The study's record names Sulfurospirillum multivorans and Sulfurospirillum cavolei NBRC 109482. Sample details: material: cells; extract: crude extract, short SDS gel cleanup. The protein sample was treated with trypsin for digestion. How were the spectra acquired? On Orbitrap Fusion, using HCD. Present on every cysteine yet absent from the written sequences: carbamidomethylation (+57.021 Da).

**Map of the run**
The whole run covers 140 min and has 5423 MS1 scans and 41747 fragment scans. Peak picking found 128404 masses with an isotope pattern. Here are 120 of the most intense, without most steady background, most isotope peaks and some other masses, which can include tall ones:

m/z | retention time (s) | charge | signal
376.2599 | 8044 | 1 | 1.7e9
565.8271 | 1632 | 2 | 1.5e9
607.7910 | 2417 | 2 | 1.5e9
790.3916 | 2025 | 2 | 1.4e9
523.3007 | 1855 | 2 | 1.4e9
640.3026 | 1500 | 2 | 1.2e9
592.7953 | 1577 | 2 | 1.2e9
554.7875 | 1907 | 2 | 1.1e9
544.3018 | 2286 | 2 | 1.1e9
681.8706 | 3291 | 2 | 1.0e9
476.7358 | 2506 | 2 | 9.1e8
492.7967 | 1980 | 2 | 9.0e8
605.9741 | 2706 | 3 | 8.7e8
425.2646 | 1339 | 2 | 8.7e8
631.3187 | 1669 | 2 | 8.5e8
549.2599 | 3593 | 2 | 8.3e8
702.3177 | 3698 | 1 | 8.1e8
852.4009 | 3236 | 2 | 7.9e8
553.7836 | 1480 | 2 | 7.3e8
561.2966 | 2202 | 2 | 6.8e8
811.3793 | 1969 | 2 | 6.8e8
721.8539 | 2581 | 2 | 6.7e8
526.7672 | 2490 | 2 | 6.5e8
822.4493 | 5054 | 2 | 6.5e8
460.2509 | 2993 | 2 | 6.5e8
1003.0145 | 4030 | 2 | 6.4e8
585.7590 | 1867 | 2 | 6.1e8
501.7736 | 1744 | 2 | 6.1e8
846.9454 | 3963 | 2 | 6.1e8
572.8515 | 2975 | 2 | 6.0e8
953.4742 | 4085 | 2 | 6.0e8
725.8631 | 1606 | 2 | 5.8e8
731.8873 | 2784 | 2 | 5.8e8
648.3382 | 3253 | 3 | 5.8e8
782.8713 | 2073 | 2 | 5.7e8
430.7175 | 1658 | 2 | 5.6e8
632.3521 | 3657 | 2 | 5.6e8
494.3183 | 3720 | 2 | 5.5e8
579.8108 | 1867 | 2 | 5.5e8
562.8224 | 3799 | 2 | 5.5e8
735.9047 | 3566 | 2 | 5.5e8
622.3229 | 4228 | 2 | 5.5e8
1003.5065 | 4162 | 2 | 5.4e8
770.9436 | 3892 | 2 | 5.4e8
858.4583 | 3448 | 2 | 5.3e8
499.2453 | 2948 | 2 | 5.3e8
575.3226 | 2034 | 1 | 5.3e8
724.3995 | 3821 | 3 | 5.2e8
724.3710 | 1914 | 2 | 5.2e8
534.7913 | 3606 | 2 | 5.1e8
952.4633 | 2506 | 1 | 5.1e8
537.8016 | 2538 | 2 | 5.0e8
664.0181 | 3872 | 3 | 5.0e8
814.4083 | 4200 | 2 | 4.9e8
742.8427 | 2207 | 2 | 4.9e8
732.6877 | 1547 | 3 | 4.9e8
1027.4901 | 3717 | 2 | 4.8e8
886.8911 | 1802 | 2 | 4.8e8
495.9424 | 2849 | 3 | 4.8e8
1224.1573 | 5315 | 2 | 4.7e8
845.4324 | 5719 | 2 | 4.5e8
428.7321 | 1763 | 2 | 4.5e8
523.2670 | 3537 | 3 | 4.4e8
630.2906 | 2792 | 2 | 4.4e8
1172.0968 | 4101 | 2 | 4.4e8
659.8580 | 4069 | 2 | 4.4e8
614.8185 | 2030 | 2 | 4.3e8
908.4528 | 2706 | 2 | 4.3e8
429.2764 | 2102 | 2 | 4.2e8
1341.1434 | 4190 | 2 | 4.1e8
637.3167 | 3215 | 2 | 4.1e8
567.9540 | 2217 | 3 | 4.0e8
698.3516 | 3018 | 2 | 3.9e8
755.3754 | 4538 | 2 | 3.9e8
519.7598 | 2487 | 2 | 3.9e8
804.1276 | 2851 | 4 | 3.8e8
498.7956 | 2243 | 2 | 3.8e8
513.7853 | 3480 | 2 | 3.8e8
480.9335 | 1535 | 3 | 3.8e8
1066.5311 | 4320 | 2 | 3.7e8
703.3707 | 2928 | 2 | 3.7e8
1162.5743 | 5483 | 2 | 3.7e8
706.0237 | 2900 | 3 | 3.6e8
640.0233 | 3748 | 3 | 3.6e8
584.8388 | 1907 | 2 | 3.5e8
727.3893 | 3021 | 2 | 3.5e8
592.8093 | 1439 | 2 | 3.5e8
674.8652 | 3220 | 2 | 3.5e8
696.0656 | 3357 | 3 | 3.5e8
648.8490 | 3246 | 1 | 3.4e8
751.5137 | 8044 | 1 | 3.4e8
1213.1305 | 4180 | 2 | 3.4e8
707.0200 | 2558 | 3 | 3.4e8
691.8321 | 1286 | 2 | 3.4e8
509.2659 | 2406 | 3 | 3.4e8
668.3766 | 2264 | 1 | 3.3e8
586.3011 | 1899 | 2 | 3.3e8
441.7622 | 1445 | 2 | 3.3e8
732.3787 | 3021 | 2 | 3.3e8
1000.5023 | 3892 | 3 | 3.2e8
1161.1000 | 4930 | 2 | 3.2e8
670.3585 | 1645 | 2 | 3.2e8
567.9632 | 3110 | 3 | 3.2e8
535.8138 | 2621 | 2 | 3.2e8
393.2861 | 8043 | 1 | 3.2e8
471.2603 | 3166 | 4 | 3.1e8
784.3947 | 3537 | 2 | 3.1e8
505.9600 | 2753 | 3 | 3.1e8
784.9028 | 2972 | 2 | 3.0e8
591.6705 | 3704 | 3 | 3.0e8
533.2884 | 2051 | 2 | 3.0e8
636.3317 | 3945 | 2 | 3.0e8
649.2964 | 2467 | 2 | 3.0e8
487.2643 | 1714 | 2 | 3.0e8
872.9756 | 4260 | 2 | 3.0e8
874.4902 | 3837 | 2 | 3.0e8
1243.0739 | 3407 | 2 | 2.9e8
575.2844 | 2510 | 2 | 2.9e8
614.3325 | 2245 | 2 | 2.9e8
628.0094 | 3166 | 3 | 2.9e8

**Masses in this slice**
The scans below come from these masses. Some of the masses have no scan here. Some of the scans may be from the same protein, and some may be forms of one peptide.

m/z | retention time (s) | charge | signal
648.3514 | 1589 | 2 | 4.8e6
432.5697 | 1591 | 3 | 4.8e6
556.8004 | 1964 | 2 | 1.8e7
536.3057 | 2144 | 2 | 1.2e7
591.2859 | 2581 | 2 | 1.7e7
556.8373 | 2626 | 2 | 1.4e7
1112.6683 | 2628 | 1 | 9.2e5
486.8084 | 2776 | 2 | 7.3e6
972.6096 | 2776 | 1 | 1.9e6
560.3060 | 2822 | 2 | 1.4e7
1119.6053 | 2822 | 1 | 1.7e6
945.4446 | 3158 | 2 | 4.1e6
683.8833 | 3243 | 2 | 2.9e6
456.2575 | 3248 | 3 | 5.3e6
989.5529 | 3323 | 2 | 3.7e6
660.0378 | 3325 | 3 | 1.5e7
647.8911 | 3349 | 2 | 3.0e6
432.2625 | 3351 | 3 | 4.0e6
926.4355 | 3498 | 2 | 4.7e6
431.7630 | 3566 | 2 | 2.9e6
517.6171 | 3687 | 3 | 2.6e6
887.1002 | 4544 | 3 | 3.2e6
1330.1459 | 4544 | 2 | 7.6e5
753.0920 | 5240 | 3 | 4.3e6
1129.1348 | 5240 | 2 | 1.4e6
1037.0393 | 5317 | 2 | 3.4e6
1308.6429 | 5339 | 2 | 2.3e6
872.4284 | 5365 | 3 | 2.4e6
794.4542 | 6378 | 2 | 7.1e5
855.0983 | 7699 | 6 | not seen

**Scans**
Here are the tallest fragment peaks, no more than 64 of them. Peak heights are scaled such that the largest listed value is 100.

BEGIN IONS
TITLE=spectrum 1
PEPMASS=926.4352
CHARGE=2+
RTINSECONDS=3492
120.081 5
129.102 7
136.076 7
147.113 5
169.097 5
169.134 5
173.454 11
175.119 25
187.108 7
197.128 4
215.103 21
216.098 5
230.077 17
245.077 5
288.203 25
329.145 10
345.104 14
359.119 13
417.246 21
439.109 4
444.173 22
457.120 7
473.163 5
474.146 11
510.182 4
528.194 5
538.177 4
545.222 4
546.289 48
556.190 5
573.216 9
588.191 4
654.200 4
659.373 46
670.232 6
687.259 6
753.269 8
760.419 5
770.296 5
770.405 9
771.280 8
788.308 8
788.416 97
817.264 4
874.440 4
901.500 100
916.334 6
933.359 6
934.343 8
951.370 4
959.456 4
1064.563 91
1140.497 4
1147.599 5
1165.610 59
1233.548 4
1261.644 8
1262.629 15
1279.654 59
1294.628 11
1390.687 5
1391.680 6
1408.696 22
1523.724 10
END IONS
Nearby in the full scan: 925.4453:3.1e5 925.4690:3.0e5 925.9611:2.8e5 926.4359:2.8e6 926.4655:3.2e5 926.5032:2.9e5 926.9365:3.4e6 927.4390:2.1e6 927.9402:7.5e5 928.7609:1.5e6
Assigned peaks: 175.119 is y1, 288.203 is y2, 417.246 is y3, 546.289 is y4, 659.373 is y5, 788.416 is y6, 901.500 is y7, 1064.563 is y8, 1165.610 is y9, 1279.654 is y10, 1408.696 is y11, 1523.724 is y12, 215.103 is b2, 329.145 is b3, 444.173 is b4, 573.216 is b5, 687.259 is b6, 788.308 is b7, 951.370 is b8, 770.405 is y6-H2O, 1147.599 is y9-H2O, 1261.644 is y10-H2O, 1262.629 is y10-NH3, 1390.687 is y11-H2O, 1391.680 is y11-NH3, 556.190 is b5-NH3, 670.232 is b6-NH3, 770.296 is b7-H2O, 771.280 is b7-NH3, 933.359 is b8-H2O, 934.343 is b8-NH3, 187.108 is a2, 545.222 is a5, 216.098 is int(NT), 230.077 is int(DN), 245.077 is int(DE), 345.104 is int(DND), 359.119 is int(NDE), 473.163 is int(NDEN), 474.146 is int(DNDE), 136.076 is imm Y
What it could be:
* VDNDENTYIEIEEIR (0.99)

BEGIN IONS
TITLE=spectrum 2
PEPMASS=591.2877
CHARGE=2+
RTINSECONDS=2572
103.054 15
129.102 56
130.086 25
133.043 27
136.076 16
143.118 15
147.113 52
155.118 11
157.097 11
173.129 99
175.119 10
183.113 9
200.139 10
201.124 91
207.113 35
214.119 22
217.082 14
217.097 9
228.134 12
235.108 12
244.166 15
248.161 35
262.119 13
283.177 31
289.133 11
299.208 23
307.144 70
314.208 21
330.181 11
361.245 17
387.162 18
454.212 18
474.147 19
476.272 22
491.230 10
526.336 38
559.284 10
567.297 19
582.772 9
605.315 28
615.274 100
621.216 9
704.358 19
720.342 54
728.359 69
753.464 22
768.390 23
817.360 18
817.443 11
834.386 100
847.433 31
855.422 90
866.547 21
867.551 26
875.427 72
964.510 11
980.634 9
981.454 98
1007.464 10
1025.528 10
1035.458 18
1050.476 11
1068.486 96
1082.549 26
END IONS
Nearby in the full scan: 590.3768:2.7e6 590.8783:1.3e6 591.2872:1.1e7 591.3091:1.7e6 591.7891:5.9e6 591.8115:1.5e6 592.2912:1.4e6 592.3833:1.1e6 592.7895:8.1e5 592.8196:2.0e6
Assigned peaks: 147.113 is y1, 248.161 is y2, 361.245 is y3, 476.272 is y4, 605.315 is y5, 720.342 is y6, 834.386 is y7, 981.454 is y8, 491.230 is y8++, 1068.486 is y9, 201.124 is b2, 1035.458 is b9, 129.102 is y1-H2O, 130.086 is y1-NH3, 817.360 is y7-NH3, 1050.476 is y9-H2O, 183.113 is b2-H2O, 330.181 is b3-H2O, 173.129 is a2, 1007.464 is a9, 582.772 is p-NH3++, 207.113 is int(SF-CO), 217.097 is int(SF-H2O), 235.108 is int(SF), 262.119 is int(FN), 474.147 is int(NDED)
What it could be:
* LSFNDEDITK (0.99)
Another precursor seems to contribute: VGGISYSELTR, charge 2, m/z 591.31; its peaks: 157.097 is b2, 175.119 is y1, 214.119 is b3, 768.390 is y6, 855.422 is y7, 1025.528 is y9, 1082.549 is y10

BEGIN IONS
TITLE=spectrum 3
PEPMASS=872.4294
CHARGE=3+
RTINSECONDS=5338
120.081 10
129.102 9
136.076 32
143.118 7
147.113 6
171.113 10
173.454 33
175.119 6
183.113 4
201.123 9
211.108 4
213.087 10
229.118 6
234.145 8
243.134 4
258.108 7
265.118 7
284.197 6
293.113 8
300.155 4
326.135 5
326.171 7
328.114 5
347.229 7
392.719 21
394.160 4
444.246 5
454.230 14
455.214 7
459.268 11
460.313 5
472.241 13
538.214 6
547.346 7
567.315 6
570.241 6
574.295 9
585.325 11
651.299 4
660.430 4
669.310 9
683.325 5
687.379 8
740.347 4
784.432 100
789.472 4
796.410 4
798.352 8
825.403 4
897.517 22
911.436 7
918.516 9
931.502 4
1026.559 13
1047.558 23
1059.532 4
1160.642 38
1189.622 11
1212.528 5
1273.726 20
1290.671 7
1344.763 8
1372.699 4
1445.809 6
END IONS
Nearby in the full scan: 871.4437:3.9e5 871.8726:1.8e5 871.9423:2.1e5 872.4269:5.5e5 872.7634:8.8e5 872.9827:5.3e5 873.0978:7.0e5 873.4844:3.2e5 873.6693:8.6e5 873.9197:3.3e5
Assigned peaks: 175.119 is y1, 459.268 is y4, 574.295 is y5, 687.379 is y6, 784.432 is y7, 392.719 is y7++, 897.517 is y8, 1026.559 is y9, 1189.622 is y10, 1290.671 is y11, 229.118 is b2, 669.310 is b6, 798.352 is b7, 911.436 is b8, 1212.528 is b11, 211.108 is b2-H2O, 326.135 is b3-H2O, 538.214 is b5-H2O, 651.299 is b6-H2O, 201.123 is a2, 213.087 is int(DP), 243.134 is int(IE), 265.118 is int(TY), 293.113 is int(YE), 326.171 is int(PDI), 328.114 is int(DPD), 394.160 is int(TYE), 455.214 is int(PDIE), 136.076 is imm Y
What it could be:
* EVDPDIEIGDELTYELPLDNLGR (0.99)
Another precursor seems to contribute: GLETAIIEEELSIISK, charge 2, m/z 872.98; its peaks: 147.113 is y1, 171.113 is b2, 234.145 is y2, 300.155 is b3, 347.229 is y3, 460.313 is y4, 472.241 is b5, 547.346 is y5, 585.325 is b6, 660.430 is y6, 789.472 is y7, 918.516 is y8, 1047.558 is y9, 1160.642 is y10, 1273.726 is y11, 1344.763 is y12, 1445.809 is y13

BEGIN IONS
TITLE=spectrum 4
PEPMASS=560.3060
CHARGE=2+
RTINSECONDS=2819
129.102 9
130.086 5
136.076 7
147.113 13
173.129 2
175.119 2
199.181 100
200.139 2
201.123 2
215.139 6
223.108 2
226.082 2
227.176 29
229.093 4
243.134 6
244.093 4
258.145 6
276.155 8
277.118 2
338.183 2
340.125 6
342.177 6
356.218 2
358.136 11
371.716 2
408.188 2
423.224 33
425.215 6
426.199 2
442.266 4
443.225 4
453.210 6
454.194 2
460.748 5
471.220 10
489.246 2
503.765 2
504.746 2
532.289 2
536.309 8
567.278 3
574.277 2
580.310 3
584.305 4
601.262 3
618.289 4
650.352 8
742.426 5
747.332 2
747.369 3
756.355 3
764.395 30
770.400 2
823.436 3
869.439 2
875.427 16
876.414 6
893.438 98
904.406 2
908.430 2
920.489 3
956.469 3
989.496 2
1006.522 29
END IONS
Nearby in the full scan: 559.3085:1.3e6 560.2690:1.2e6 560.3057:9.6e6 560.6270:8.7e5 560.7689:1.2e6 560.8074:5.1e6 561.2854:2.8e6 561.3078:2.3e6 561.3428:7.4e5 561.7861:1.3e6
Assigned peaks: 147.113 is y1, 276.155 is y2, 423.224 is y3, 536.309 is y4, 650.352 is y5, 764.395 is y6, 893.438 is y7, 1006.522 is y8, 503.765 is y8++, 227.176 is b2, 356.218 is b3, 584.305 is b5, 129.102 is y1-H2O, 130.086 is y1-NH3, 258.145 is y2-H2O, 747.369 is y6-NH3, 875.427 is y7-H2O, 876.414 is y7-NH3, 989.496 is y8-NH3, 567.278 is b5-NH3, 956.469 is b8-NH3, 199.181 is a2, 215.139 is int(LE-CO), 226.082 is int(EN-H2O), 229.093 is int(NN), 243.134 is int(LE), 244.093 is int(EN), 277.118 is int(FE), 340.125 is int(ENN-H2O), 342.177 is int(NNI), 358.136 is int(ENN), 471.220 is int(LENN), 489.246 is int(NNIF)
What it could be:
* LLENNIFEK (0.99)
Another precursor seems to contribute: LSHIEPEMPLHFTK, charge 3, m/z 560.29; its peaks: 201.123 is b2, 338.183 is b3, 532.289 is y4, 580.310 is b5, 742.426 is y6

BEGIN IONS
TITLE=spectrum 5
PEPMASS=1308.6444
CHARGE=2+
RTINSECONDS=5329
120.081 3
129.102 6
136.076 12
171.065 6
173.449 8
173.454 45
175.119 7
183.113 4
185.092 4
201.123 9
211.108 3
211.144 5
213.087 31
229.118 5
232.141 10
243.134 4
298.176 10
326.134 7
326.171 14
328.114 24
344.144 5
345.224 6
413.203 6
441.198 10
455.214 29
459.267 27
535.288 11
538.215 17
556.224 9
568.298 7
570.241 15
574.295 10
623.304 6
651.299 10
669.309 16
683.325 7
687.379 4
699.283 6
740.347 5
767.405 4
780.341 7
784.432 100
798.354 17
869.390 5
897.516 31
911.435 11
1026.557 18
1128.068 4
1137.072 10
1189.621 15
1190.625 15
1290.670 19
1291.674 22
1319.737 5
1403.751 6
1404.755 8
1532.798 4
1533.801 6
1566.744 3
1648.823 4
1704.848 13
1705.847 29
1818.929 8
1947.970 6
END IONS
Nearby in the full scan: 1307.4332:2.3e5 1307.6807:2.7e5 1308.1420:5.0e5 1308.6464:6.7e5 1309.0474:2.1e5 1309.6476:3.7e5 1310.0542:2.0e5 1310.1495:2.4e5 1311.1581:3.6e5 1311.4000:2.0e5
Assigned peaks: 175.119 is y1, 232.141 is y2, 345.224 is y3, 459.267 is y4, 574.295 is y5, 687.379 is y6, 784.432 is y7, 897.516 is y8, 1026.557 is y9, 1189.621 is y10, 1290.670 is y11, 1403.751 is y12, 1532.798 is y13, 1704.848 is y15, 229.118 is b2, 344.144 is b3, 441.198 is b4, 556.224 is b5, 669.309 is b6, 798.354 is b7, 911.435 is b8, 767.405 is y7-NH3, 1128.068 is y20-NH3++, 211.108 is b2-H2O, 326.134 is b3-H2O, 538.215 is b5-H2O, 651.299 is b6-H2O, 780.341 is b7-H2O, 201.123 is a2, 413.203 is a4, 185.092 is int(DP-CO), 211.144 is int(LP), 213.087 is int(DP), 243.134 is int(IE), 326.171 is int(PDI), 328.114 is int(DPD), 455.214 is int(PDIE), 568.298 is int(PDIEI), 136.076 is imm Y, 1190.625 is y10 13C, 1291.674 is y11 13C, 1404.755 is y12 13C, 1533.801 is y13 13C, 1705.847 is y15 13C
What it could be:
* EVDPDIEIGDELTYELPLDNLGR isolated at M+1 (0.99)

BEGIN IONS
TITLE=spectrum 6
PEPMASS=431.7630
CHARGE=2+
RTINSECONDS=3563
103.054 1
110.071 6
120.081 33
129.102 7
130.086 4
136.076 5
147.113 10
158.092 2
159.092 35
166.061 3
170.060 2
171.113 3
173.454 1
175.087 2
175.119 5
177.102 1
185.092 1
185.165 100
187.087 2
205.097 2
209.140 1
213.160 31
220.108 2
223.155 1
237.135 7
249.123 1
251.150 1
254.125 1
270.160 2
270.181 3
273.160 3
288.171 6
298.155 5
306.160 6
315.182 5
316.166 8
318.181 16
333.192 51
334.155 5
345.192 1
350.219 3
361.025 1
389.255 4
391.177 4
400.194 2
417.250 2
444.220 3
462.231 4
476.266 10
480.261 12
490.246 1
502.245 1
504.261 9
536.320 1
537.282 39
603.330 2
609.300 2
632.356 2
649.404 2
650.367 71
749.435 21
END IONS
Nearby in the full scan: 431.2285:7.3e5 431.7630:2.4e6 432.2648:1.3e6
Assigned peaks: 147.113 is y1, 333.192 is y2, 480.261 is y3, 537.282 is y4, 650.367 is y5, 749.435 is y6, 213.160 is b2, 129.102 is y1-H2O, 130.086 is y1-NH3, 315.182 is y2-H2O, 316.166 is y2-NH3, 185.165 is a2, 171.113 is int(IG), 177.102 is int(GF-CO), 205.097 is int(GF), 270.181 is int(VIG), 306.160 is int(FW-CO), 318.181 is int(IGF), 334.155 is int(FW), 391.177 is int(GFW), 417.250 is int(VIGF), 504.261 is int(IGFW), 120.081 is imm F, 159.092 is imm W
What it could be:
* IVIGFWK (0.99)

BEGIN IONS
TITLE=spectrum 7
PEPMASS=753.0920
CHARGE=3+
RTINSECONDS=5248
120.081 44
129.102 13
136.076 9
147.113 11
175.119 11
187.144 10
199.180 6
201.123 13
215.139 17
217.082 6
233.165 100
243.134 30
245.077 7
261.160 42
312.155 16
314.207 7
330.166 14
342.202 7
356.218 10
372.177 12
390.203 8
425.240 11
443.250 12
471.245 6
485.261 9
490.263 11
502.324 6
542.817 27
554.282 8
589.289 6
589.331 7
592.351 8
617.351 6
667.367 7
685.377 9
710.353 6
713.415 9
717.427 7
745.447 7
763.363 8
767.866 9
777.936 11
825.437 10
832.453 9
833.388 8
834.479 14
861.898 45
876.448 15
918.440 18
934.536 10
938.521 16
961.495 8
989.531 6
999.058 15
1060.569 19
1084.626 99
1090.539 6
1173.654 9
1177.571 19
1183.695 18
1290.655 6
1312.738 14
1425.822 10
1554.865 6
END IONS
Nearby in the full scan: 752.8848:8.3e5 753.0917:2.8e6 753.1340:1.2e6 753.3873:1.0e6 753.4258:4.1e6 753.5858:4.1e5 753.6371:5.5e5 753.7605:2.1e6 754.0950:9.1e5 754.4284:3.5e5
Assigned peaks: 147.113 is y1, 187.144 is y3++, 502.324 is y4, 617.351 is y5, 745.447 is y6, 1084.626 is y9, 542.817 is y9++, 1183.695 is y10, 592.351 is y10++, 1312.738 is y11, 1425.822 is y12, 713.415 is y12++, 1554.865 is y13, 777.936 is y13++, 834.479 is y14++, 934.536 is y16++, 999.058 is y17++, 261.160 is b2, 390.203 is b3, 832.453 is b7, 129.102 is y1-H2O, 233.165 is a2, 201.123 is int(SL), 215.139 is int(LE-CO), 217.082 is int(ES), 243.134 is int(LE), 245.077 is int(DE), 312.155 is int(LES-H2O), 314.207 is int(SLL), 330.166 is int(LES), 342.202 is int(LEV), 356.218 is int(LLE), 372.177 is int(ELE), 443.250 is int(LESL), 471.245 is int(ELEV), 485.261 is int(LELE), 120.081 is imm F
What it could be:
* FLESLLELEVPEIKDELIK (0.99)
Another precursor seems to contribute: YKDLQDIIAILGMDELSEEDKVTVDR, charge 4, m/z 752.88; its peaks: 175.119 is y1, 490.263 is y4, 589.331 is y5, 717.427 is y6, 763.363 is b6, 876.448 is b7, 961.495 is y8, 989.531 is b8, 1060.569 is b9, 1090.539 is y9, 1173.654 is b10, 1177.571 is y10, 1290.655 is y11

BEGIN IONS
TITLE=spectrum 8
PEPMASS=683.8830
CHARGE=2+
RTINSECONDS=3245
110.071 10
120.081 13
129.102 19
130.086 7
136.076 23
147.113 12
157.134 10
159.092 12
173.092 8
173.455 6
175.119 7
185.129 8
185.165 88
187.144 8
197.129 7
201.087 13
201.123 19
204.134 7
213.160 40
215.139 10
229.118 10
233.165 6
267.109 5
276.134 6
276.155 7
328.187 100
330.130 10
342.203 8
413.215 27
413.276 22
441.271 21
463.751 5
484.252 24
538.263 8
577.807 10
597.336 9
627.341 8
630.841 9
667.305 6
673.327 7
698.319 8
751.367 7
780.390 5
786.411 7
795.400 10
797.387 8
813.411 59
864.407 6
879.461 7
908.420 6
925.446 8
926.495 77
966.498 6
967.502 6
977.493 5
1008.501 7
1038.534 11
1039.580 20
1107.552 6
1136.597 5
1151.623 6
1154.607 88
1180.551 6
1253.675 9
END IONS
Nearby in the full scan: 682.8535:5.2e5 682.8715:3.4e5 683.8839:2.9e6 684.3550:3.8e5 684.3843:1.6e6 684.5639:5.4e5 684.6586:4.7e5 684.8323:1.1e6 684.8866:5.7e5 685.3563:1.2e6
Assigned peaks: 147.113 is y1, 276.155 is y2, 413.215 is y3, 484.252 is y4, 597.336 is y5, 813.411 is y7, 926.495 is y8, 463.751 is y8++, 1039.580 is y9, 1154.607 is y10, 577.807 is y10++, 1253.675 is y11, 627.341 is y11++, 213.160 is b2, 328.187 is b3, 441.271 is b4, 129.102 is y1-H2O, 130.086 is y1-NH3, 795.400 is y7-H2O, 1136.597 is y10-H2O, 185.165 is a2, 413.276 is a4, 157.134 is int(IA-CO), 185.129 is int(IA), 201.123 is int(SI), 229.118 is int(DI), 267.109 is int(HE), 342.203 is int(DII), 110.071 is imm H
What it could be:
* IVDIIESIAHEK (0.99)

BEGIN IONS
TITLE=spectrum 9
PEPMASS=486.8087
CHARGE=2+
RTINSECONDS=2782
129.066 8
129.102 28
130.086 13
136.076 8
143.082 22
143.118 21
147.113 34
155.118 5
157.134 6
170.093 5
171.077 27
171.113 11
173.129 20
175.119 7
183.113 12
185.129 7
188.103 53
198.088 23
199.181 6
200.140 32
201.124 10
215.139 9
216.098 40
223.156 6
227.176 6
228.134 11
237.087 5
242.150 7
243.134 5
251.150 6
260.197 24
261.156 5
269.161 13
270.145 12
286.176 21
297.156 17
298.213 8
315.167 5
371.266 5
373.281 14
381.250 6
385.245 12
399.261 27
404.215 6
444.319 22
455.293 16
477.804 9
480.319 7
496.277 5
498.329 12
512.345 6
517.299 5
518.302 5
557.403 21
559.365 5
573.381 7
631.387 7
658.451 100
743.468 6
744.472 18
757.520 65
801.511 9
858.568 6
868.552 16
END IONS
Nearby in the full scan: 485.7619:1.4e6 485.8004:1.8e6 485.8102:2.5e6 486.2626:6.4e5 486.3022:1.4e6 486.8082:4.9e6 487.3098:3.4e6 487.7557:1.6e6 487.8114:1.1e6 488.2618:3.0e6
Assigned peaks: 147.113 is y1, 260.197 is y2, 373.281 is y3, 444.319 is y4, 557.403 is y5, 658.451 is y6, 757.520 is y7, 858.568 is y8, 216.098 is b2, 315.167 is b3, 129.102 is y1-H2O, 130.086 is y1-NH3, 198.088 is b2-H2O, 297.156 is b3-H2O, 188.103 is a2, 477.804 is p-H2O++, 157.134 is int(LA-CO), 173.129 is int(TV-CO), 183.113 is int(TV-H2O), 185.129 is int(LA), 199.181 is int(LI-CO), 201.124 is int(TV), 215.139 is int(TL), 227.176 is int(LI), 286.176 is int(TLA), 298.213 is int(LAL), 385.245 is int(VTLA), 399.261 is int(TLAL)
What it could be:
* NTVTLALIK (0.99)

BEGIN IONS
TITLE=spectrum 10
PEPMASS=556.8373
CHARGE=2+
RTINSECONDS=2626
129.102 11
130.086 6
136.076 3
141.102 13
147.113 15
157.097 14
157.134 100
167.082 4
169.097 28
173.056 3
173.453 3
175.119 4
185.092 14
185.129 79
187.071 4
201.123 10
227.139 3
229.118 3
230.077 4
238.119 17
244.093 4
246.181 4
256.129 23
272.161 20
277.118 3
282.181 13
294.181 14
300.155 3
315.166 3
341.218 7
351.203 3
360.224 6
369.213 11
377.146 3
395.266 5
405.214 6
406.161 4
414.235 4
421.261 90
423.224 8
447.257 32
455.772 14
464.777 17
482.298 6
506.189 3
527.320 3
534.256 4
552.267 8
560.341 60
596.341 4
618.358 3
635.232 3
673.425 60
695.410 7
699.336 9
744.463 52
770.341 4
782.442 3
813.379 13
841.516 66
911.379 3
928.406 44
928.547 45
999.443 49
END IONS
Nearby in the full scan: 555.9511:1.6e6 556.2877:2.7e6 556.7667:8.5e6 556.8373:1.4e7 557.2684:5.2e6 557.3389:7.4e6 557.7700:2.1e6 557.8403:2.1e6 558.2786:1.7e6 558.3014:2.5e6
Assigned peaks: 147.113 is y1, 246.181 is y2, 360.224 is y3, 447.257 is y4, 560.341 is y5, 673.425 is y6, 744.463 is y7, 841.516 is y8, 421.261 is y8++, 928.547 is y9, 464.777 is y9++, 185.129 is b2, 272.161 is b3, 369.213 is b4, 129.102 is y1-H2O, 130.086 is y1-NH3, 455.772 is y9-H2O++, 351.203 is b4-H2O, 157.134 is a2, 341.218 is a4, 141.102 is int(PA-CO), 157.097 is int(SP-CO), 167.082 is int(SP-H2O), 169.097 is int(PA), 185.092 is int(SP), 201.123 is int(LS), 238.119 is int(SPA-H2O), 256.129 is int(SPA), 282.181 is int(PAI), 315.166 is int(ISN), 395.266 is int(PAII), 414.235 is int(ISNV), 482.298 is int(PAIIS), 596.341 is int(PAIISN)
What it could be:
* ALSPAIISNVK (0.99)

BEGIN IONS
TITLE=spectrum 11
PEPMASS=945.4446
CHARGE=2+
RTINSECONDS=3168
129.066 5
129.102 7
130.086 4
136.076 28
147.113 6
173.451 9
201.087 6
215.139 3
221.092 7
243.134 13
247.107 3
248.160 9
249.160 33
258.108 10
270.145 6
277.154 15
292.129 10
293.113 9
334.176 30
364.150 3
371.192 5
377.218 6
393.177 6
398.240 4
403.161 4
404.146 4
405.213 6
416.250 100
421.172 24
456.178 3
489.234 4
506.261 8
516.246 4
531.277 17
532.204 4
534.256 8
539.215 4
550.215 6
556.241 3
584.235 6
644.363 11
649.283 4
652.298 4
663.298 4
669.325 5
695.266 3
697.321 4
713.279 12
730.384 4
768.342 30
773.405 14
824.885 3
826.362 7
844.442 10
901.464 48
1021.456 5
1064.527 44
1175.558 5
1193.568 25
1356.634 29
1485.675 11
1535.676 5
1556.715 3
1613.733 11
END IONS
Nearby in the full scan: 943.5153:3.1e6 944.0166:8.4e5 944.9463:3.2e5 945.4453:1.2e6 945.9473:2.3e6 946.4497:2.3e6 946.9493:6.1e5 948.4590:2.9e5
Assigned peaks: 147.113 is y1, 248.160 is y2, 416.250 is y4, 531.277 is y5, 644.363 is y6, 773.405 is y7, 844.442 is y8, 901.464 is y9, 1064.527 is y10, 1193.568 is y11, 1356.634 is y12, 1485.675 is y13, 1556.715 is y14, 1613.733 is y15, 277.154 is b2, 334.176 is b3, 405.213 is b4, 534.256 is b5, 697.321 is b6, 826.362 is b7, 129.102 is y1-H2O, 130.086 is y1-NH3, 398.240 is y4-H2O, 1175.558 is y11-H2O, 516.246 is b5-H2O, 249.160 is a2, 377.218 is a4, 506.261 is a5, 669.325 is a6, 129.066 is int(GA), 201.087 is int(AE), 215.139 is int(EI-CO), 221.092 is int(YG), 243.134 is int(EI), 258.108 is int(GAE), 270.145 is int(PAT), 292.129 is int(YGA), 293.113 is int(EY), 364.150 is int(AEY), 371.192 is int(GAEI), 421.172 is int(YGAE), 456.178 is int(YEY), 136.076 is imm Y
What it could be:
* IYGAEYEYGAEIDPATK (0.99)

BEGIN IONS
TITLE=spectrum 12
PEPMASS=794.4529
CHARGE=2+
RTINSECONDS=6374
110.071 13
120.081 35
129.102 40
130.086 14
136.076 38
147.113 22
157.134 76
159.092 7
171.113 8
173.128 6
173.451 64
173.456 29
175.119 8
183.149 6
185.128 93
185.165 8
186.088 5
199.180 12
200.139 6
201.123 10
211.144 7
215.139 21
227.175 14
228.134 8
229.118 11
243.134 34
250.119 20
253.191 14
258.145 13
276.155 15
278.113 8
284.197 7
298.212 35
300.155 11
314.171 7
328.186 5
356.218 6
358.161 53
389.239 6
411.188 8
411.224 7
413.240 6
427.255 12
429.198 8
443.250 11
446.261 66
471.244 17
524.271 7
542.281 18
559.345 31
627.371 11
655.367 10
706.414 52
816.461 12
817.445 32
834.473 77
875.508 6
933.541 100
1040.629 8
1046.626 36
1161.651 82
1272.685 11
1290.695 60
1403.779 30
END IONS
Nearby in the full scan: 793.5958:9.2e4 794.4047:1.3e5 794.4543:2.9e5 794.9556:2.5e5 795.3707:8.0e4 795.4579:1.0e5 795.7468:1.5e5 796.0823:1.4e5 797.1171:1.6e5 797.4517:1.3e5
Assigned peaks: 147.113 is y1, 276.155 is y2, 389.239 is y3, 446.261 is y4, 559.345 is y5, 706.414 is y6, 834.473 is y7, 933.541 is y8, 1046.626 is y9, 1161.651 is y10, 1290.695 is y11, 1403.779 is y12, 185.128 is b2, 298.212 is b3, 427.255 is b4, 542.281 is b5, 655.367 is b6, 129.102 is y1-H2O, 130.086 is y1-NH3, 258.145 is y2-H2O, 816.461 is y7-H2O, 817.445 is y7-NH3, 1272.685 is y11-H2O, 524.271 is b5-H2O, 157.134 is a2, 627.371 is a6, 171.113 is int(LG), 199.180 is int(LL-CO), 200.139 is int(VQ-CO), 201.123 is int(DL-CO), 215.139 is int(LE-CO), 227.175 is int(LL), 228.134 is int(VQ), 229.118 is int(DL), 243.134 is int(LE), 284.197 is int(LGL), 300.155 is int(GLE), 328.186 is int(DLV), 356.218 is int(LLE), 358.161 is int(LED), 413.240 is int(LGLE), 471.244 is int(LLED), 120.081 is imm F
What it could be:
* ALLEDLVQFLGLEK (0.99)

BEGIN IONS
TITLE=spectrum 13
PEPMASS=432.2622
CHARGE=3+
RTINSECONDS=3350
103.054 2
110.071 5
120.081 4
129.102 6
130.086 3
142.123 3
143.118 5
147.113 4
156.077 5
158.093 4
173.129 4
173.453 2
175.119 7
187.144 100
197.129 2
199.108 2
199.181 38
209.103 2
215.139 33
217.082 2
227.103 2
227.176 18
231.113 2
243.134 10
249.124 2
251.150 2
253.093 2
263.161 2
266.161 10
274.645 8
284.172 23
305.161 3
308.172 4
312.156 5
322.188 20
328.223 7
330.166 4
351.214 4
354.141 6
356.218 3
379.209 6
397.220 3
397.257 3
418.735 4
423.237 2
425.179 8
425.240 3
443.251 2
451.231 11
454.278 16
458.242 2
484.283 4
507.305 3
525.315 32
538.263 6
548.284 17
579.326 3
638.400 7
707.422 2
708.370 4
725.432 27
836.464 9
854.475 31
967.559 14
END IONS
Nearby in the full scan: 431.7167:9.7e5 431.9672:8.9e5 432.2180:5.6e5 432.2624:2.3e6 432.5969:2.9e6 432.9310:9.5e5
Assigned peaks: 147.113 is y1, 284.172 is y2, 397.257 is y3, 454.278 is y4, 525.315 is y5, 263.161 is y5++, 638.400 is y6, 725.432 is y7, 854.475 is y8, 967.559 is y9, 484.283 is y9++, 215.139 is b2, 328.223 is b3, 129.102 is y1-H2O, 130.086 is y1-NH3, 266.161 is y2-H2O, 707.422 is y7-H2O, 836.464 is y8-H2O, 418.735 is y8-H2O++, 197.129 is b2-H2O, 187.144 is a2, 199.181 is int(LI-CO), 217.082 is int(ES), 227.176 is int(LI), 243.134 is int(LE), 251.150 is int(LH), 308.172 is int(GLH), 312.156 is int(LES-H2O), 330.166 is int(LES), 356.218 is int(ILE), 379.209 is int(AGLH), 443.251 is int(ILES), 110.071 is imm H
What it could be:
* TLILESIAGLHK (0.99)

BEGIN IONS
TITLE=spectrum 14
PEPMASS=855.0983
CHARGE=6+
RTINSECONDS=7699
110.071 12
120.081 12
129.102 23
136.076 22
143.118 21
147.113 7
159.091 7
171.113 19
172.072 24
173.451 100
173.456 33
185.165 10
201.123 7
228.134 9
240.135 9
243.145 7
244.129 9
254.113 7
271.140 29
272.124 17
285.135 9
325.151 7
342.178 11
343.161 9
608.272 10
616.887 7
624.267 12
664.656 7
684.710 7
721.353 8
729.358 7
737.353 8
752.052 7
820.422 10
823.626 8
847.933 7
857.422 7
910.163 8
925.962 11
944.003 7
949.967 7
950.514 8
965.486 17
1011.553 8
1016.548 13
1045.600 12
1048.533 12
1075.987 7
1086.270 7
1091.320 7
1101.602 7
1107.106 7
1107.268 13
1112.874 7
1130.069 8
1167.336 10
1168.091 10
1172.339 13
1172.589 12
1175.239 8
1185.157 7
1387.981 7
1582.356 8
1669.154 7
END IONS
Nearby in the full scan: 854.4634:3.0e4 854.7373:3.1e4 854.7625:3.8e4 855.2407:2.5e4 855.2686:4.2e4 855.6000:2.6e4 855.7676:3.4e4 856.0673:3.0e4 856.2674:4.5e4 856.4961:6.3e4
Assigned peaks: no ion series assigned
What it could be: no confident match

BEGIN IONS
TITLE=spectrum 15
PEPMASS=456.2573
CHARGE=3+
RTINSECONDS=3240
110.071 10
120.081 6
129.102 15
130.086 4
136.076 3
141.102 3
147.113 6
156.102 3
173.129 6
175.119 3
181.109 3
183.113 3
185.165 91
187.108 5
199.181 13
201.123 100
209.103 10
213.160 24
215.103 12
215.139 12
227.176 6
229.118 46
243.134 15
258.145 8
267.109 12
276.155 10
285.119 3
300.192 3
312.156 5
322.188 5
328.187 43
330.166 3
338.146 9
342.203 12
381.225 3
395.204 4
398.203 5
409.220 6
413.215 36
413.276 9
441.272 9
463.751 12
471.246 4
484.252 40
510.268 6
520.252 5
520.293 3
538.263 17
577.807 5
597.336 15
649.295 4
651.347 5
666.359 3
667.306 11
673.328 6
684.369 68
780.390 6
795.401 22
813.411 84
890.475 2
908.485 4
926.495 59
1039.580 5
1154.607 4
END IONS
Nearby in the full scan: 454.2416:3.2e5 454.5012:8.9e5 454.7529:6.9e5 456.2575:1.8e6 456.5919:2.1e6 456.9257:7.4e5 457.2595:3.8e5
The same neutral mass as scan 8, at another charge and at about the same time. The peaks in common include that scan's y4, y5, y7, y8, y8++, y9, y10 and y10++.
Assigned peaks: 147.113 is y1, 276.155 is y2, 413.215 is y3, 484.252 is y4, 597.336 is y5, 684.369 is y6, 813.411 is y7, 926.495 is y8, 463.751 is y8++, 1039.580 is y9, 520.293 is y9++, 1154.607 is y10, 577.807 is y10++, 213.160 is b2, 328.187 is b3, 441.272 is b4, 129.102 is y1-H2O, 130.086 is y1-NH3, 258.145 is y2-H2O, 395.204 is y3-H2O, 666.359 is y6-H2O, 795.401 is y7-H2O, 398.203 is y7-H2O++, 908.485 is y8-H2O, 185.165 is a2, 300.192 is a3, 413.276 is a4, 173.129 is int(SI-CO), 181.109 is int(AH-CO), 183.113 is int(SI-H2O), 187.108 is int(VD-CO), 199.181 is int(II-CO), 201.123 is int(SI), 209.103 is int(AH), 215.103 is int(VD), 215.139 is int(IE-CO), 227.176 is int(II), 229.118 is int(DI), 243.134 is int(IE), 267.109 is int(HE), 312.156 is int(IES-H2O), 322.188 is int(IAH), 330.166 is int(IES), 338.146 is int(AHE), 342.203 is int(DII), 409.220 is int(SIAH), 471.246 is int(DIIE), 110.071 is imm H
What it could be:
* IVDIIESIAHEK (0.99)

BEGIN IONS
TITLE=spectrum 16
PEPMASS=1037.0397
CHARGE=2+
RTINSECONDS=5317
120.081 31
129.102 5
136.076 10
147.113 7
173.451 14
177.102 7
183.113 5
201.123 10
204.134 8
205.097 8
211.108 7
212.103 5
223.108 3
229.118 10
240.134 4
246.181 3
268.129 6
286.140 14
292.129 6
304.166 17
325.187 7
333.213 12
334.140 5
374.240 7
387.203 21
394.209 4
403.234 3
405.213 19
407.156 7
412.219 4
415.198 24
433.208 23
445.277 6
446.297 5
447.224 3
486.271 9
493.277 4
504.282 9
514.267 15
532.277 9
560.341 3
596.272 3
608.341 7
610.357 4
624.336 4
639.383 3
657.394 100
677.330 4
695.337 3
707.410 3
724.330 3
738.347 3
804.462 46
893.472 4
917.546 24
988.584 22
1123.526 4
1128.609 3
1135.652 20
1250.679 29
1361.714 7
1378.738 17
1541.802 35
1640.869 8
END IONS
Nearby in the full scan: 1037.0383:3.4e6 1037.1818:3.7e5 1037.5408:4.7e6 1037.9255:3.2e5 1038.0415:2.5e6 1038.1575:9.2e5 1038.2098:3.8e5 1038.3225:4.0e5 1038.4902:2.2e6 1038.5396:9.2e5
Assigned peaks: 147.113 is y1, 246.181 is y2, 333.213 is y3, 446.297 is y4, 560.341 is y5, 657.394 is y6, 804.462 is y7, 917.546 is y8, 988.584 is y9, 1135.652 is y10, 1250.679 is y11, 1378.738 is y12, 1541.802 is y13, 1640.869 is y14, 229.118 is b2, 286.140 is b3, 433.208 is b4, 532.277 is b5, 695.337 is b6, 129.102 is y1-H2O, 639.383 is y6-H2O, 1361.714 is y12-NH3, 211.108 is b2-H2O, 268.129 is b3-H2O, 415.198 is b4-H2O, 514.267 is b5-H2O, 677.330 is b6-H2O, 201.123 is a2, 405.213 is a4, 504.282 is a5, 177.102 is int(GF-CO), 205.097 is int(GF), 212.103 is int(PN), 292.129 is int(YQ), 304.166 is int(VGF), 325.187 is int(PNL), 334.140 is int(DFA), 403.234 is int(VGFV), 407.156 is int(YQD), 412.219 is int(PNLS), 447.224 is int(DFAL), 120.081 is imm F, 136.076 is imm Y
What it could be:
* EVGFVYQDFALFPNLSVK (0.99)

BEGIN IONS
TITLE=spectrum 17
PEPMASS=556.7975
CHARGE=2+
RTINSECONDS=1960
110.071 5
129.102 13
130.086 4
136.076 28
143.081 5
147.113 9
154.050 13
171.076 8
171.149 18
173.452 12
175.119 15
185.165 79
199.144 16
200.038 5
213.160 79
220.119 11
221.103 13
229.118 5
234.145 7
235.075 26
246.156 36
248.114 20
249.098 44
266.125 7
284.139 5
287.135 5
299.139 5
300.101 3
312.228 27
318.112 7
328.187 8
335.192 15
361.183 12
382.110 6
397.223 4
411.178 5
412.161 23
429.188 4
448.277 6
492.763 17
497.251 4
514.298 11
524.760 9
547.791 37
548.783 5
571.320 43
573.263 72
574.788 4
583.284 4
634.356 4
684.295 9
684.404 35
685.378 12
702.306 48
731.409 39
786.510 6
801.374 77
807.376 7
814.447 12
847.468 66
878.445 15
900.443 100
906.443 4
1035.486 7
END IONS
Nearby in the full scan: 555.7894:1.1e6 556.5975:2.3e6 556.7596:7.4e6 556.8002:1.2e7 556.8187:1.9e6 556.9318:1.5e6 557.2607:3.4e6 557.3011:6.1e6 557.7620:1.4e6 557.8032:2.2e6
Assigned peaks: 175.119 is y1, 246.156 is y2, 361.183 is y3, 573.263 is y5, 287.135 is y5++, 702.306 is y6, 801.374 is y7, 900.443 is y8, 213.160 is b2, 312.228 is b3, 684.295 is y6-H2O, 185.165 is a2, 547.791 is p-H2O++, 171.149 is int(VV-CO), 199.144 is int(VV), 229.118 is int(VE), 328.187 is int(VVE)
What it could be:
* VIVVEPDDAR (0.90)

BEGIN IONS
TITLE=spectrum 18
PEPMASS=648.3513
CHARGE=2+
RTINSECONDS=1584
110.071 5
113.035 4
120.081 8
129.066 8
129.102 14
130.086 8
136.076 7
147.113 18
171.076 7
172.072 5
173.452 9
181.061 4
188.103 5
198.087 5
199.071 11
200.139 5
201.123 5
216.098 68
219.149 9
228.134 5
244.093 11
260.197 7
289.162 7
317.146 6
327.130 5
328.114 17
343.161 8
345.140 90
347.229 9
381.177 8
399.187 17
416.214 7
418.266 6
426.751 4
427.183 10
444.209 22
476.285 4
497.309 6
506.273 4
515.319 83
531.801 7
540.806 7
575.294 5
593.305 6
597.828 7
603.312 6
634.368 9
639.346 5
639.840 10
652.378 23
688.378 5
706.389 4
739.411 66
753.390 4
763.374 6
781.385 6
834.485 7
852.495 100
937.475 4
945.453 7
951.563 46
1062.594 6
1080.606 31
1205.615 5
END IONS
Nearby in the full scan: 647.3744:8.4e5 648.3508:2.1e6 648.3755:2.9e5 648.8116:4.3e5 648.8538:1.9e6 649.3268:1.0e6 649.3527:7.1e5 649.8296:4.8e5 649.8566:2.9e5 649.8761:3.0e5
Assigned peaks: 147.113 is y1, 260.197 is y2, 347.229 is y3, 418.266 is y4, 515.319 is y5, 652.378 is y6, 739.411 is y7, 852.495 is y8, 426.751 is y8++, 951.563 is y9, 476.285 is y9++, 1080.606 is y10, 540.806 is y10++, 597.828 is y11++, 216.098 is b2, 345.140 is b3, 444.209 is b4, 781.385 is b7, 575.294 is b11++, 129.102 is y1-H2O, 130.086 is y1-NH3, 497.309 is y5-H2O, 634.368 is y6-H2O, 834.485 is y8-H2O, 1062.594 is y10-H2O, 531.801 is y10-H2O++, 198.087 is b2-H2O, 199.071 is b2-NH3, 327.130 is b3-H2O, 328.114 is b3-NH3, 427.183 is b4-NH3, 763.374 is b7-H2O, 188.103 is a2, 317.146 is a3, 416.214 is a4, 753.390 is a7, 639.346 is p-H2O++, 639.840 is p-NH3++, 201.123 is int(LS), 244.093 is int(NE), 343.161 is int(NEV), 110.071 is imm H
What it could be:
* TNEVLSHPASLK (0.99)

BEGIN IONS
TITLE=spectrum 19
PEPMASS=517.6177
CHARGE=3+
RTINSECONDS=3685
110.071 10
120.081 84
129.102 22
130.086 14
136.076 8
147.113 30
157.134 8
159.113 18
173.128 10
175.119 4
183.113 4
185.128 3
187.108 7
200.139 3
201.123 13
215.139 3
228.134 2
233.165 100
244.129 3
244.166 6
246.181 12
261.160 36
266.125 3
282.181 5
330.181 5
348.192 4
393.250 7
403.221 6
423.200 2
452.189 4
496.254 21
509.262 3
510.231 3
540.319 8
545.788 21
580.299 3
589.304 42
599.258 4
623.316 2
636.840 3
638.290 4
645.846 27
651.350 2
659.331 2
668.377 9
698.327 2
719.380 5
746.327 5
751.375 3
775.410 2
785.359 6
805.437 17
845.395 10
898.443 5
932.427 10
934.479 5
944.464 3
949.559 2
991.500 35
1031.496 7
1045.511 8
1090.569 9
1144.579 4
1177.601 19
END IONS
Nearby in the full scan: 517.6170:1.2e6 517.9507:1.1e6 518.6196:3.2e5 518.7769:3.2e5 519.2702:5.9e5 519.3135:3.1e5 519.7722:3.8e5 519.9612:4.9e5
Assigned peaks: 147.113 is y1, 246.181 is y2, 393.250 is y3, 540.319 is y4, 668.377 is y5, 805.437 is y6, 403.221 is y6++, 934.479 is y7, 991.500 is y8, 496.254 is y8++, 1090.569 is y9, 545.788 is y9++, 1177.601 is y10, 589.304 is y10++, 645.846 is y11++, 719.380 is y12++, 261.160 is b2, 129.102 is y1-H2O, 130.086 is y1-NH3, 651.350 is y5-NH3, 580.299 is y10-H2O++, 636.840 is y11-H2O++, 233.165 is a2, 159.113 is int(SV-CO), 173.128 is int(IS-CO), 183.113 is int(IS-H2O), 187.108 is int(SV), 201.123 is int(IS), 244.129 is int(SVG), 266.125 is int(HQ), 330.181 is int(FIS-H2O), 348.192 is int(FIS), 423.200 is int(QFF), 452.189 is int(GEHQ), 110.071 is imm H, 120.081 is imm F
What it could be:
* LFISVGEHQFFVK (0.99)

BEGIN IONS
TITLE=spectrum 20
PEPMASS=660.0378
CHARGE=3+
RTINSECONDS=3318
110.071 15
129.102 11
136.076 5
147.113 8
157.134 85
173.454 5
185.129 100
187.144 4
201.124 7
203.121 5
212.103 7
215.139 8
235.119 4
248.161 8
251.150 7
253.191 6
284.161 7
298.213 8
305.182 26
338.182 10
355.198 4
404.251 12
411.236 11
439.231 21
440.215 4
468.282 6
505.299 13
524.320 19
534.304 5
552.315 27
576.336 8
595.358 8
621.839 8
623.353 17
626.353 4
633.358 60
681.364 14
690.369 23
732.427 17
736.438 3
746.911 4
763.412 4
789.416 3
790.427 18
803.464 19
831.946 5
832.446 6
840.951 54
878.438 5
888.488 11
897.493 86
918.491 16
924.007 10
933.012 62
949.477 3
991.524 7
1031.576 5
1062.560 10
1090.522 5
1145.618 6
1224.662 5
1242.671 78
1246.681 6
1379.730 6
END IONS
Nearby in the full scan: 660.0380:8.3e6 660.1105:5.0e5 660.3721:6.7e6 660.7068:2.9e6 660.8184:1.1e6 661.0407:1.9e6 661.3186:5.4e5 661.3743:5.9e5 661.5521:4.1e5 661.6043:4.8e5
Assigned peaks: 147.113 is y1, 248.161 is y2, 305.182 is y3, 404.251 is y4, 505.299 is y5, 576.336 is y6, 633.358 is y7, 732.427 is y8, 803.464 is y9, 918.491 is y10, 1031.576 is y11, 1145.618 is y12, 1242.671 is y13, 621.839 is y13++, 1379.730 is y14, 690.369 is y14++, 746.911 is y15++, 790.427 is y16++, 840.951 is y17++, 897.493 is y18++, 933.012 is y19++, 185.129 is b2, 298.213 is b3, 736.438 is b7, 1246.681 is b12, 129.102 is y1-H2O, 1224.662 is y13-H2O, 681.364 is y14-H2O++, 831.946 is y17-H2O++, 832.446 is y17-NH3++, 888.488 is y18-H2O++, 924.007 is y19-H2O++, 468.282 is b5-H2O, 157.134 is a2, 187.144 is int(LT-CO), 201.124 is int(SL), 212.103 is int(PN), 215.139 is int(LT), 235.119 is int(HP), 251.150 is int(LH), 338.182 is int(SLH), 439.231 is int(TSLH), 440.215 is int(PNID), 110.071 is imm H
What it could be:
* IALTSLHPNIDAVGATVGTK (0.99)

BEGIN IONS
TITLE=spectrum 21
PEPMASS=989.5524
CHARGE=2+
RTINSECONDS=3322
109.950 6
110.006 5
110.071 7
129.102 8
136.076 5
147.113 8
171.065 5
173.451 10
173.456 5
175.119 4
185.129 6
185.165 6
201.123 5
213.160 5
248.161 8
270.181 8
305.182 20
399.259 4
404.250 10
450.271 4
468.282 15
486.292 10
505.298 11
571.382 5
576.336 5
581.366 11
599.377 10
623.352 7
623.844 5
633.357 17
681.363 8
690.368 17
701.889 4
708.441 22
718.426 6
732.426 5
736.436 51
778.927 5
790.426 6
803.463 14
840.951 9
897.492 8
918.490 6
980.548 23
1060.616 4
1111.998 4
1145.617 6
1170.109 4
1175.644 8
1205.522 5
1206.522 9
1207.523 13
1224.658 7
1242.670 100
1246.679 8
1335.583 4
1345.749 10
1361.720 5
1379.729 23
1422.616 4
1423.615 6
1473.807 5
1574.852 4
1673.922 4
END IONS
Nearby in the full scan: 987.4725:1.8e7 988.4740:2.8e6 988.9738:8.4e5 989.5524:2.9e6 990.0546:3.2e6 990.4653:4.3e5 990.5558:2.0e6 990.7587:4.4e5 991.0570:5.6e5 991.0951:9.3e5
Same neutral mass as scan 20, in a different charge state and at about the same time. Shared peaks include scan 20's y10, y12, y13, y14, y14++, y16++, y17++ and y18++.
Assigned peaks: 147.113 is y1, 248.161 is y2, 305.182 is y3, 404.250 is y4, 505.298 is y5, 576.336 is y6, 633.357 is y7, 732.426 is y8, 803.463 is y9, 918.490 is y10, 1145.617 is y12, 1242.670 is y13, 1379.729 is y14, 690.368 is y14++, 790.426 is y16++, 840.951 is y17++, 897.492 is y18++, 185.129 is b2, 399.259 is b4, 486.292 is b5, 599.377 is b6, 736.436 is b7, 1060.616 is b10, 1175.644 is b11, 1246.679 is b12, 623.844 is b12++, 1345.749 is b13, 701.889 is b14++, 1473.807 is b15, 1574.852 is b16, 1673.922 is b17, 129.102 is y1-H2O, 1224.658 is y13-H2O, 1361.720 is y14-H2O, 681.363 is y14-H2O++, 468.282 is b5-H2O, 581.366 is b6-H2O, 718.426 is b7-H2O, 778.927 is b16-H2O++, 571.382 is a6, 708.441 is a7, 980.548 is p-H2O++, 201.123 is int(SL), 110.071 is imm H
What it could be:
* IALTSLHPNIDAVGATVGTK (0.99)

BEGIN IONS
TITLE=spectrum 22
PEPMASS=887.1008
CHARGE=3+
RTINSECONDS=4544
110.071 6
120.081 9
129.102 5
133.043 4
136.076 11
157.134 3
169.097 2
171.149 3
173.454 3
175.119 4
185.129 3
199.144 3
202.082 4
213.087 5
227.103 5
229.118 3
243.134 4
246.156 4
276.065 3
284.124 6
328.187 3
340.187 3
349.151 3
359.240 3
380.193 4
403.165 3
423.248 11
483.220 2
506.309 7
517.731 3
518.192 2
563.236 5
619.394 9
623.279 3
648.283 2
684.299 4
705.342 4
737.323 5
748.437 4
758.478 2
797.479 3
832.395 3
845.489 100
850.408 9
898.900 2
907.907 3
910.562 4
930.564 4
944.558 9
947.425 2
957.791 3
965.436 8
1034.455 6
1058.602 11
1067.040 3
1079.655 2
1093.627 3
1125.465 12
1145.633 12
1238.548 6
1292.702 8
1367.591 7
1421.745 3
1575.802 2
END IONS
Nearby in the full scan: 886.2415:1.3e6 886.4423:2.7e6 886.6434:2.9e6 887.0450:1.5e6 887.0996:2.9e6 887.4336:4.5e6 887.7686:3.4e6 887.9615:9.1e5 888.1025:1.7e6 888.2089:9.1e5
Assigned peaks: 175.119 is y1, 246.156 is y2, 359.240 is y3, 506.309 is y4, 619.394 is y5, 748.437 is y6, 845.489 is y7, 423.248 is y7++, 944.558 is y8, 1058.602 is y9, 1145.633 is y10, 1292.702 is y11, 1421.745 is y12, 243.134 is b2, 380.193 is b3, 623.279 is b5, 737.323 is b6, 850.408 is b7, 965.436 is b8, 483.220 is b8++, 1125.465 is b9, 563.236 is b9++, 1238.548 is b10, 1367.591 is b11, 684.299 is b11++, 907.907 is b15++, 832.395 is b7-H2O, 947.425 is b8-H2O, 898.900 is b15-H2O++, 157.134 is int(IA-CO), 185.129 is int(IA), 202.082 is int(SN), 227.103 is int(PE), 229.118 is int(ID), 276.065 is int(DC), 340.187 is int(PEI), 349.151 is int(FSN), 403.165 is int(CIE), 518.192 is int(DCIE), 110.071 is imm H, 120.081 is imm F, 133.043 is imm C(cam)
What it could be:
* ELHNENIDCIEFSNVPEIFIAR (0.99)

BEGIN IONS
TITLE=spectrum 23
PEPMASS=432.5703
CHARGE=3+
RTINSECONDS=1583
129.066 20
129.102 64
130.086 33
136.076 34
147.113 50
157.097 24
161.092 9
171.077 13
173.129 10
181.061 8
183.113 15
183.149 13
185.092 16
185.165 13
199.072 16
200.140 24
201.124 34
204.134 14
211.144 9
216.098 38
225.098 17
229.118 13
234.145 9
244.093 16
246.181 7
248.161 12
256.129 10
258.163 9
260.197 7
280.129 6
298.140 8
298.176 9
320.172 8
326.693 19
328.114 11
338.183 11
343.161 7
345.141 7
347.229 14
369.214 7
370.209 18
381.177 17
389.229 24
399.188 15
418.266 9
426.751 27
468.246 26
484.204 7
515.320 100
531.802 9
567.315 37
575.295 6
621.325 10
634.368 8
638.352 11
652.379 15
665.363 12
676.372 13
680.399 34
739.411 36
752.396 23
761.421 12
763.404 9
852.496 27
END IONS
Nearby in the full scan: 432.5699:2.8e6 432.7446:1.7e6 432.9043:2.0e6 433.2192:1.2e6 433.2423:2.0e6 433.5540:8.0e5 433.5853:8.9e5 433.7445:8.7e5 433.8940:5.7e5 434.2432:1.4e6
Same neutral mass as scan 18, at another charge and at about the same time. Shared peaks include that scan's y2, y3, y4, y5, y6, y7, y8 and y8++.
Assigned peaks: 147.113 is y1, 260.197 is y2, 347.229 is y3, 418.266 is y4, 515.320 is y5, 258.163 is y5++, 652.379 is y6, 326.693 is y6++, 739.411 is y7, 370.209 is y7++, 852.496 is y8, 426.751 is y8++, 216.098 is b2, 345.141 is b3, 575.295 is b11++, 129.102 is y1-H2O, 130.086 is y1-NH3, 201.124 is y4-NH3++, 634.368 is y6-H2O, 531.802 is y10-H2O++, 199.072 is b2-NH3, 328.114 is b3-NH3, 225.098 is int(SH), 229.118 is int(EV), 244.093 is int(NE), 256.129 is int(PAS), 320.172 is int(LSH-H2O), 338.183 is int(LSH), 343.161 is int(NEV), 369.214 is int(PASL)
What it could be:
* TNEVLSHPASLK (0.99)

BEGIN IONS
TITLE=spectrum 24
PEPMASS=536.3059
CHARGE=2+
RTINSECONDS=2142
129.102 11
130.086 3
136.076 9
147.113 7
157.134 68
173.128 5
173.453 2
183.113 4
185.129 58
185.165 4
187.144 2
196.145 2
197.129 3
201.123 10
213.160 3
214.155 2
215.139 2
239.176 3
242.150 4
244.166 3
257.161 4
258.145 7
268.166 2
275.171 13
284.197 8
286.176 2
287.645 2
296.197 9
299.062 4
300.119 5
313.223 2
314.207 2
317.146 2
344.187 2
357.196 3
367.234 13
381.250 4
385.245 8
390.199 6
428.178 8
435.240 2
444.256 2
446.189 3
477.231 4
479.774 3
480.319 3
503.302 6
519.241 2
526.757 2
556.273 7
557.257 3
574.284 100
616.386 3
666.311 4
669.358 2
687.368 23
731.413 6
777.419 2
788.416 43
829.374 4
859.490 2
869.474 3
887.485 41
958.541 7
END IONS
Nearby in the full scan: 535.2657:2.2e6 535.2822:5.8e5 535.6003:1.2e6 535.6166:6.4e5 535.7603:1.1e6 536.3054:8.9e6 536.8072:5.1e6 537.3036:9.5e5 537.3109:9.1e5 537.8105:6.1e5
Assigned peaks: 147.113 is y1, 275.171 is y2, 390.199 is y3, 477.231 is y4, 574.284 is y5, 287.645 is y5++, 687.368 is y6, 344.187 is y6++, 788.416 is y7, 887.485 is y8, 185.129 is b2, 284.197 is b3, 385.245 is b4, 129.102 is y1-H2O, 130.086 is y1-NH3, 257.161 is y2-H2O, 258.145 is y2-NH3, 556.273 is y5-H2O, 557.257 is y5-NH3, 669.358 is y6-H2O, 869.474 is y8-H2O, 435.240 is y8-H2O++, 367.234 is b4-H2O, 480.319 is b5-H2O, 157.134 is a2, 173.128 is int(VT-CO), 183.113 is int(VT-H2O), 185.165 is int(IV-CO), 187.144 is int(TL-CO), 197.129 is int(TL-H2O), 201.123 is int(VT), 213.160 is int(IV), 215.139 is int(TL), 296.197 is int(IVT-H2O), 300.119 is int(PSD), 314.207 is int(IVT), 428.178 is int(PSDQ)
What it could be:
* AIVTLPSDQK (0.99)
Another precursor seems to contribute: IAGVDLPMKK, charge 2, m/z 536.31; its peaks: 242.150 is b3, 503.302 is y4, 616.386 is y5, 731.413 is y6, 958.541 is y9

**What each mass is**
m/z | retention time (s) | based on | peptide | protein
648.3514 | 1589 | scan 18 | TNEVLSHPASLK | Molybdenum transport ATP-binding protein ModC (A0AA86APM6)
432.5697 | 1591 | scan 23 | TNEVLSHPASLK | Molybdenum transport ATP-binding protein ModC (A0AA86APM6)
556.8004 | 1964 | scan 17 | VIVVEPDDAR | nusA
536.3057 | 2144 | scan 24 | AIVTLPSDQK | nusA
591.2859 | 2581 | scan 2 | LSFNDEDITK | Molybdenum transport ATP-binding protein ModC (A0AA86APM6)
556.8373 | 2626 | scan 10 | ALSPAIISNVK | nusA
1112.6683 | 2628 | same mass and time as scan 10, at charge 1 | ALSPAIISNVK | nusA
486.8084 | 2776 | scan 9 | NTVTLALIK | nusA
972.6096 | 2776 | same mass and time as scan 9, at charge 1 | NTVTLALIK | nusA
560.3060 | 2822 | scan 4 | LLENNIFEK | nusA
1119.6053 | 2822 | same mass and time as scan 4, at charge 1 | LLENNIFEK | nusA
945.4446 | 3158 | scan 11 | IYGAEYEYGAEIDPATK | nusA
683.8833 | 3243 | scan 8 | IVDIIESIAHEK | nusA
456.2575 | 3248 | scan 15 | IVDIIESIAHEK | nusA
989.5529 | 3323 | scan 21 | IALTSLHPNIDAVGATVGTK | nusA
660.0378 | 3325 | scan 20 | IALTSLHPNIDAVGATVGTK | nusA
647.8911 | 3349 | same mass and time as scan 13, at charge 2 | TLILESIAGLHK | Molybdenum transport ATP-binding protein ModC (A0AA86APM6)
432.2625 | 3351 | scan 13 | TLILESIAGLHK | Molybdenum transport ATP-binding protein ModC (A0AA86APM6)
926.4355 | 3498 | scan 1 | VDNDENTYIEIEEIR | nusA
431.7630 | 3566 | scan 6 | IVIGFWK | Molybdenum transport ATP-binding protein ModC (A0AA86APM6)
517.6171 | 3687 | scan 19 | LFISVGEHQFFVK | Molybdenum transport ATP-binding protein ModC (A0AA86APM6)
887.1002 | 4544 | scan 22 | ELHNENIDCIEFSNVPEIFIAR | nusA
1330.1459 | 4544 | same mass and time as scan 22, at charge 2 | ELHNENIDCIEFSNVPEIFIAR | nusA
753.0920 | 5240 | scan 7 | FLESLLELEVPEIKDELIK | nusA
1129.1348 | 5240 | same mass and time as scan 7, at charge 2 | FLESLLELEVPEIKDELIK | nusA
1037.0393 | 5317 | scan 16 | EVGFVYQDFALFPNLSVK | Molybdenum transport ATP-binding protein ModC (A0AA86APM6)
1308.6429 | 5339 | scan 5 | EVDPDIEIGDELTYELPLDNLGR isolated at M+1 | nusA
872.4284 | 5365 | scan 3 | EVDPDIEIGDELTYELPLDNLGR | nusA
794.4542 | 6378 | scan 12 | ALLEDLVQFLGLEK | Molybdenum transport ATP-binding protein ModC (A0AA86APM6)
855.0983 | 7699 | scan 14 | unassigned | -

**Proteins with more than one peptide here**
- Scans 1, 3, 4, 5, 7, 8, 9, 10, 11, 15, 17, 20, 21, 22 and 24: 12 peptides of Transcription termination/antitermination protein NusA (nusA, A0AA86DXB4). These scans cover residues 4-15, 24-32, 37-53, 61-70, 86-108, 125-133, 149-163, 209-227, 241-260, 270-302 and 308-317 of its 374 residues.
- Scans 2, 6, 12, 13, 16, 18, 19 and 23: 7 peptides of Molybdenum transport ATP-binding protein ModC (SMUL_2867, A0AA86APM6). These scans cover residues 42-53, 58-67, 74-91, 108-121, 214-225, 286-298 and 315-321 of its 327 residues.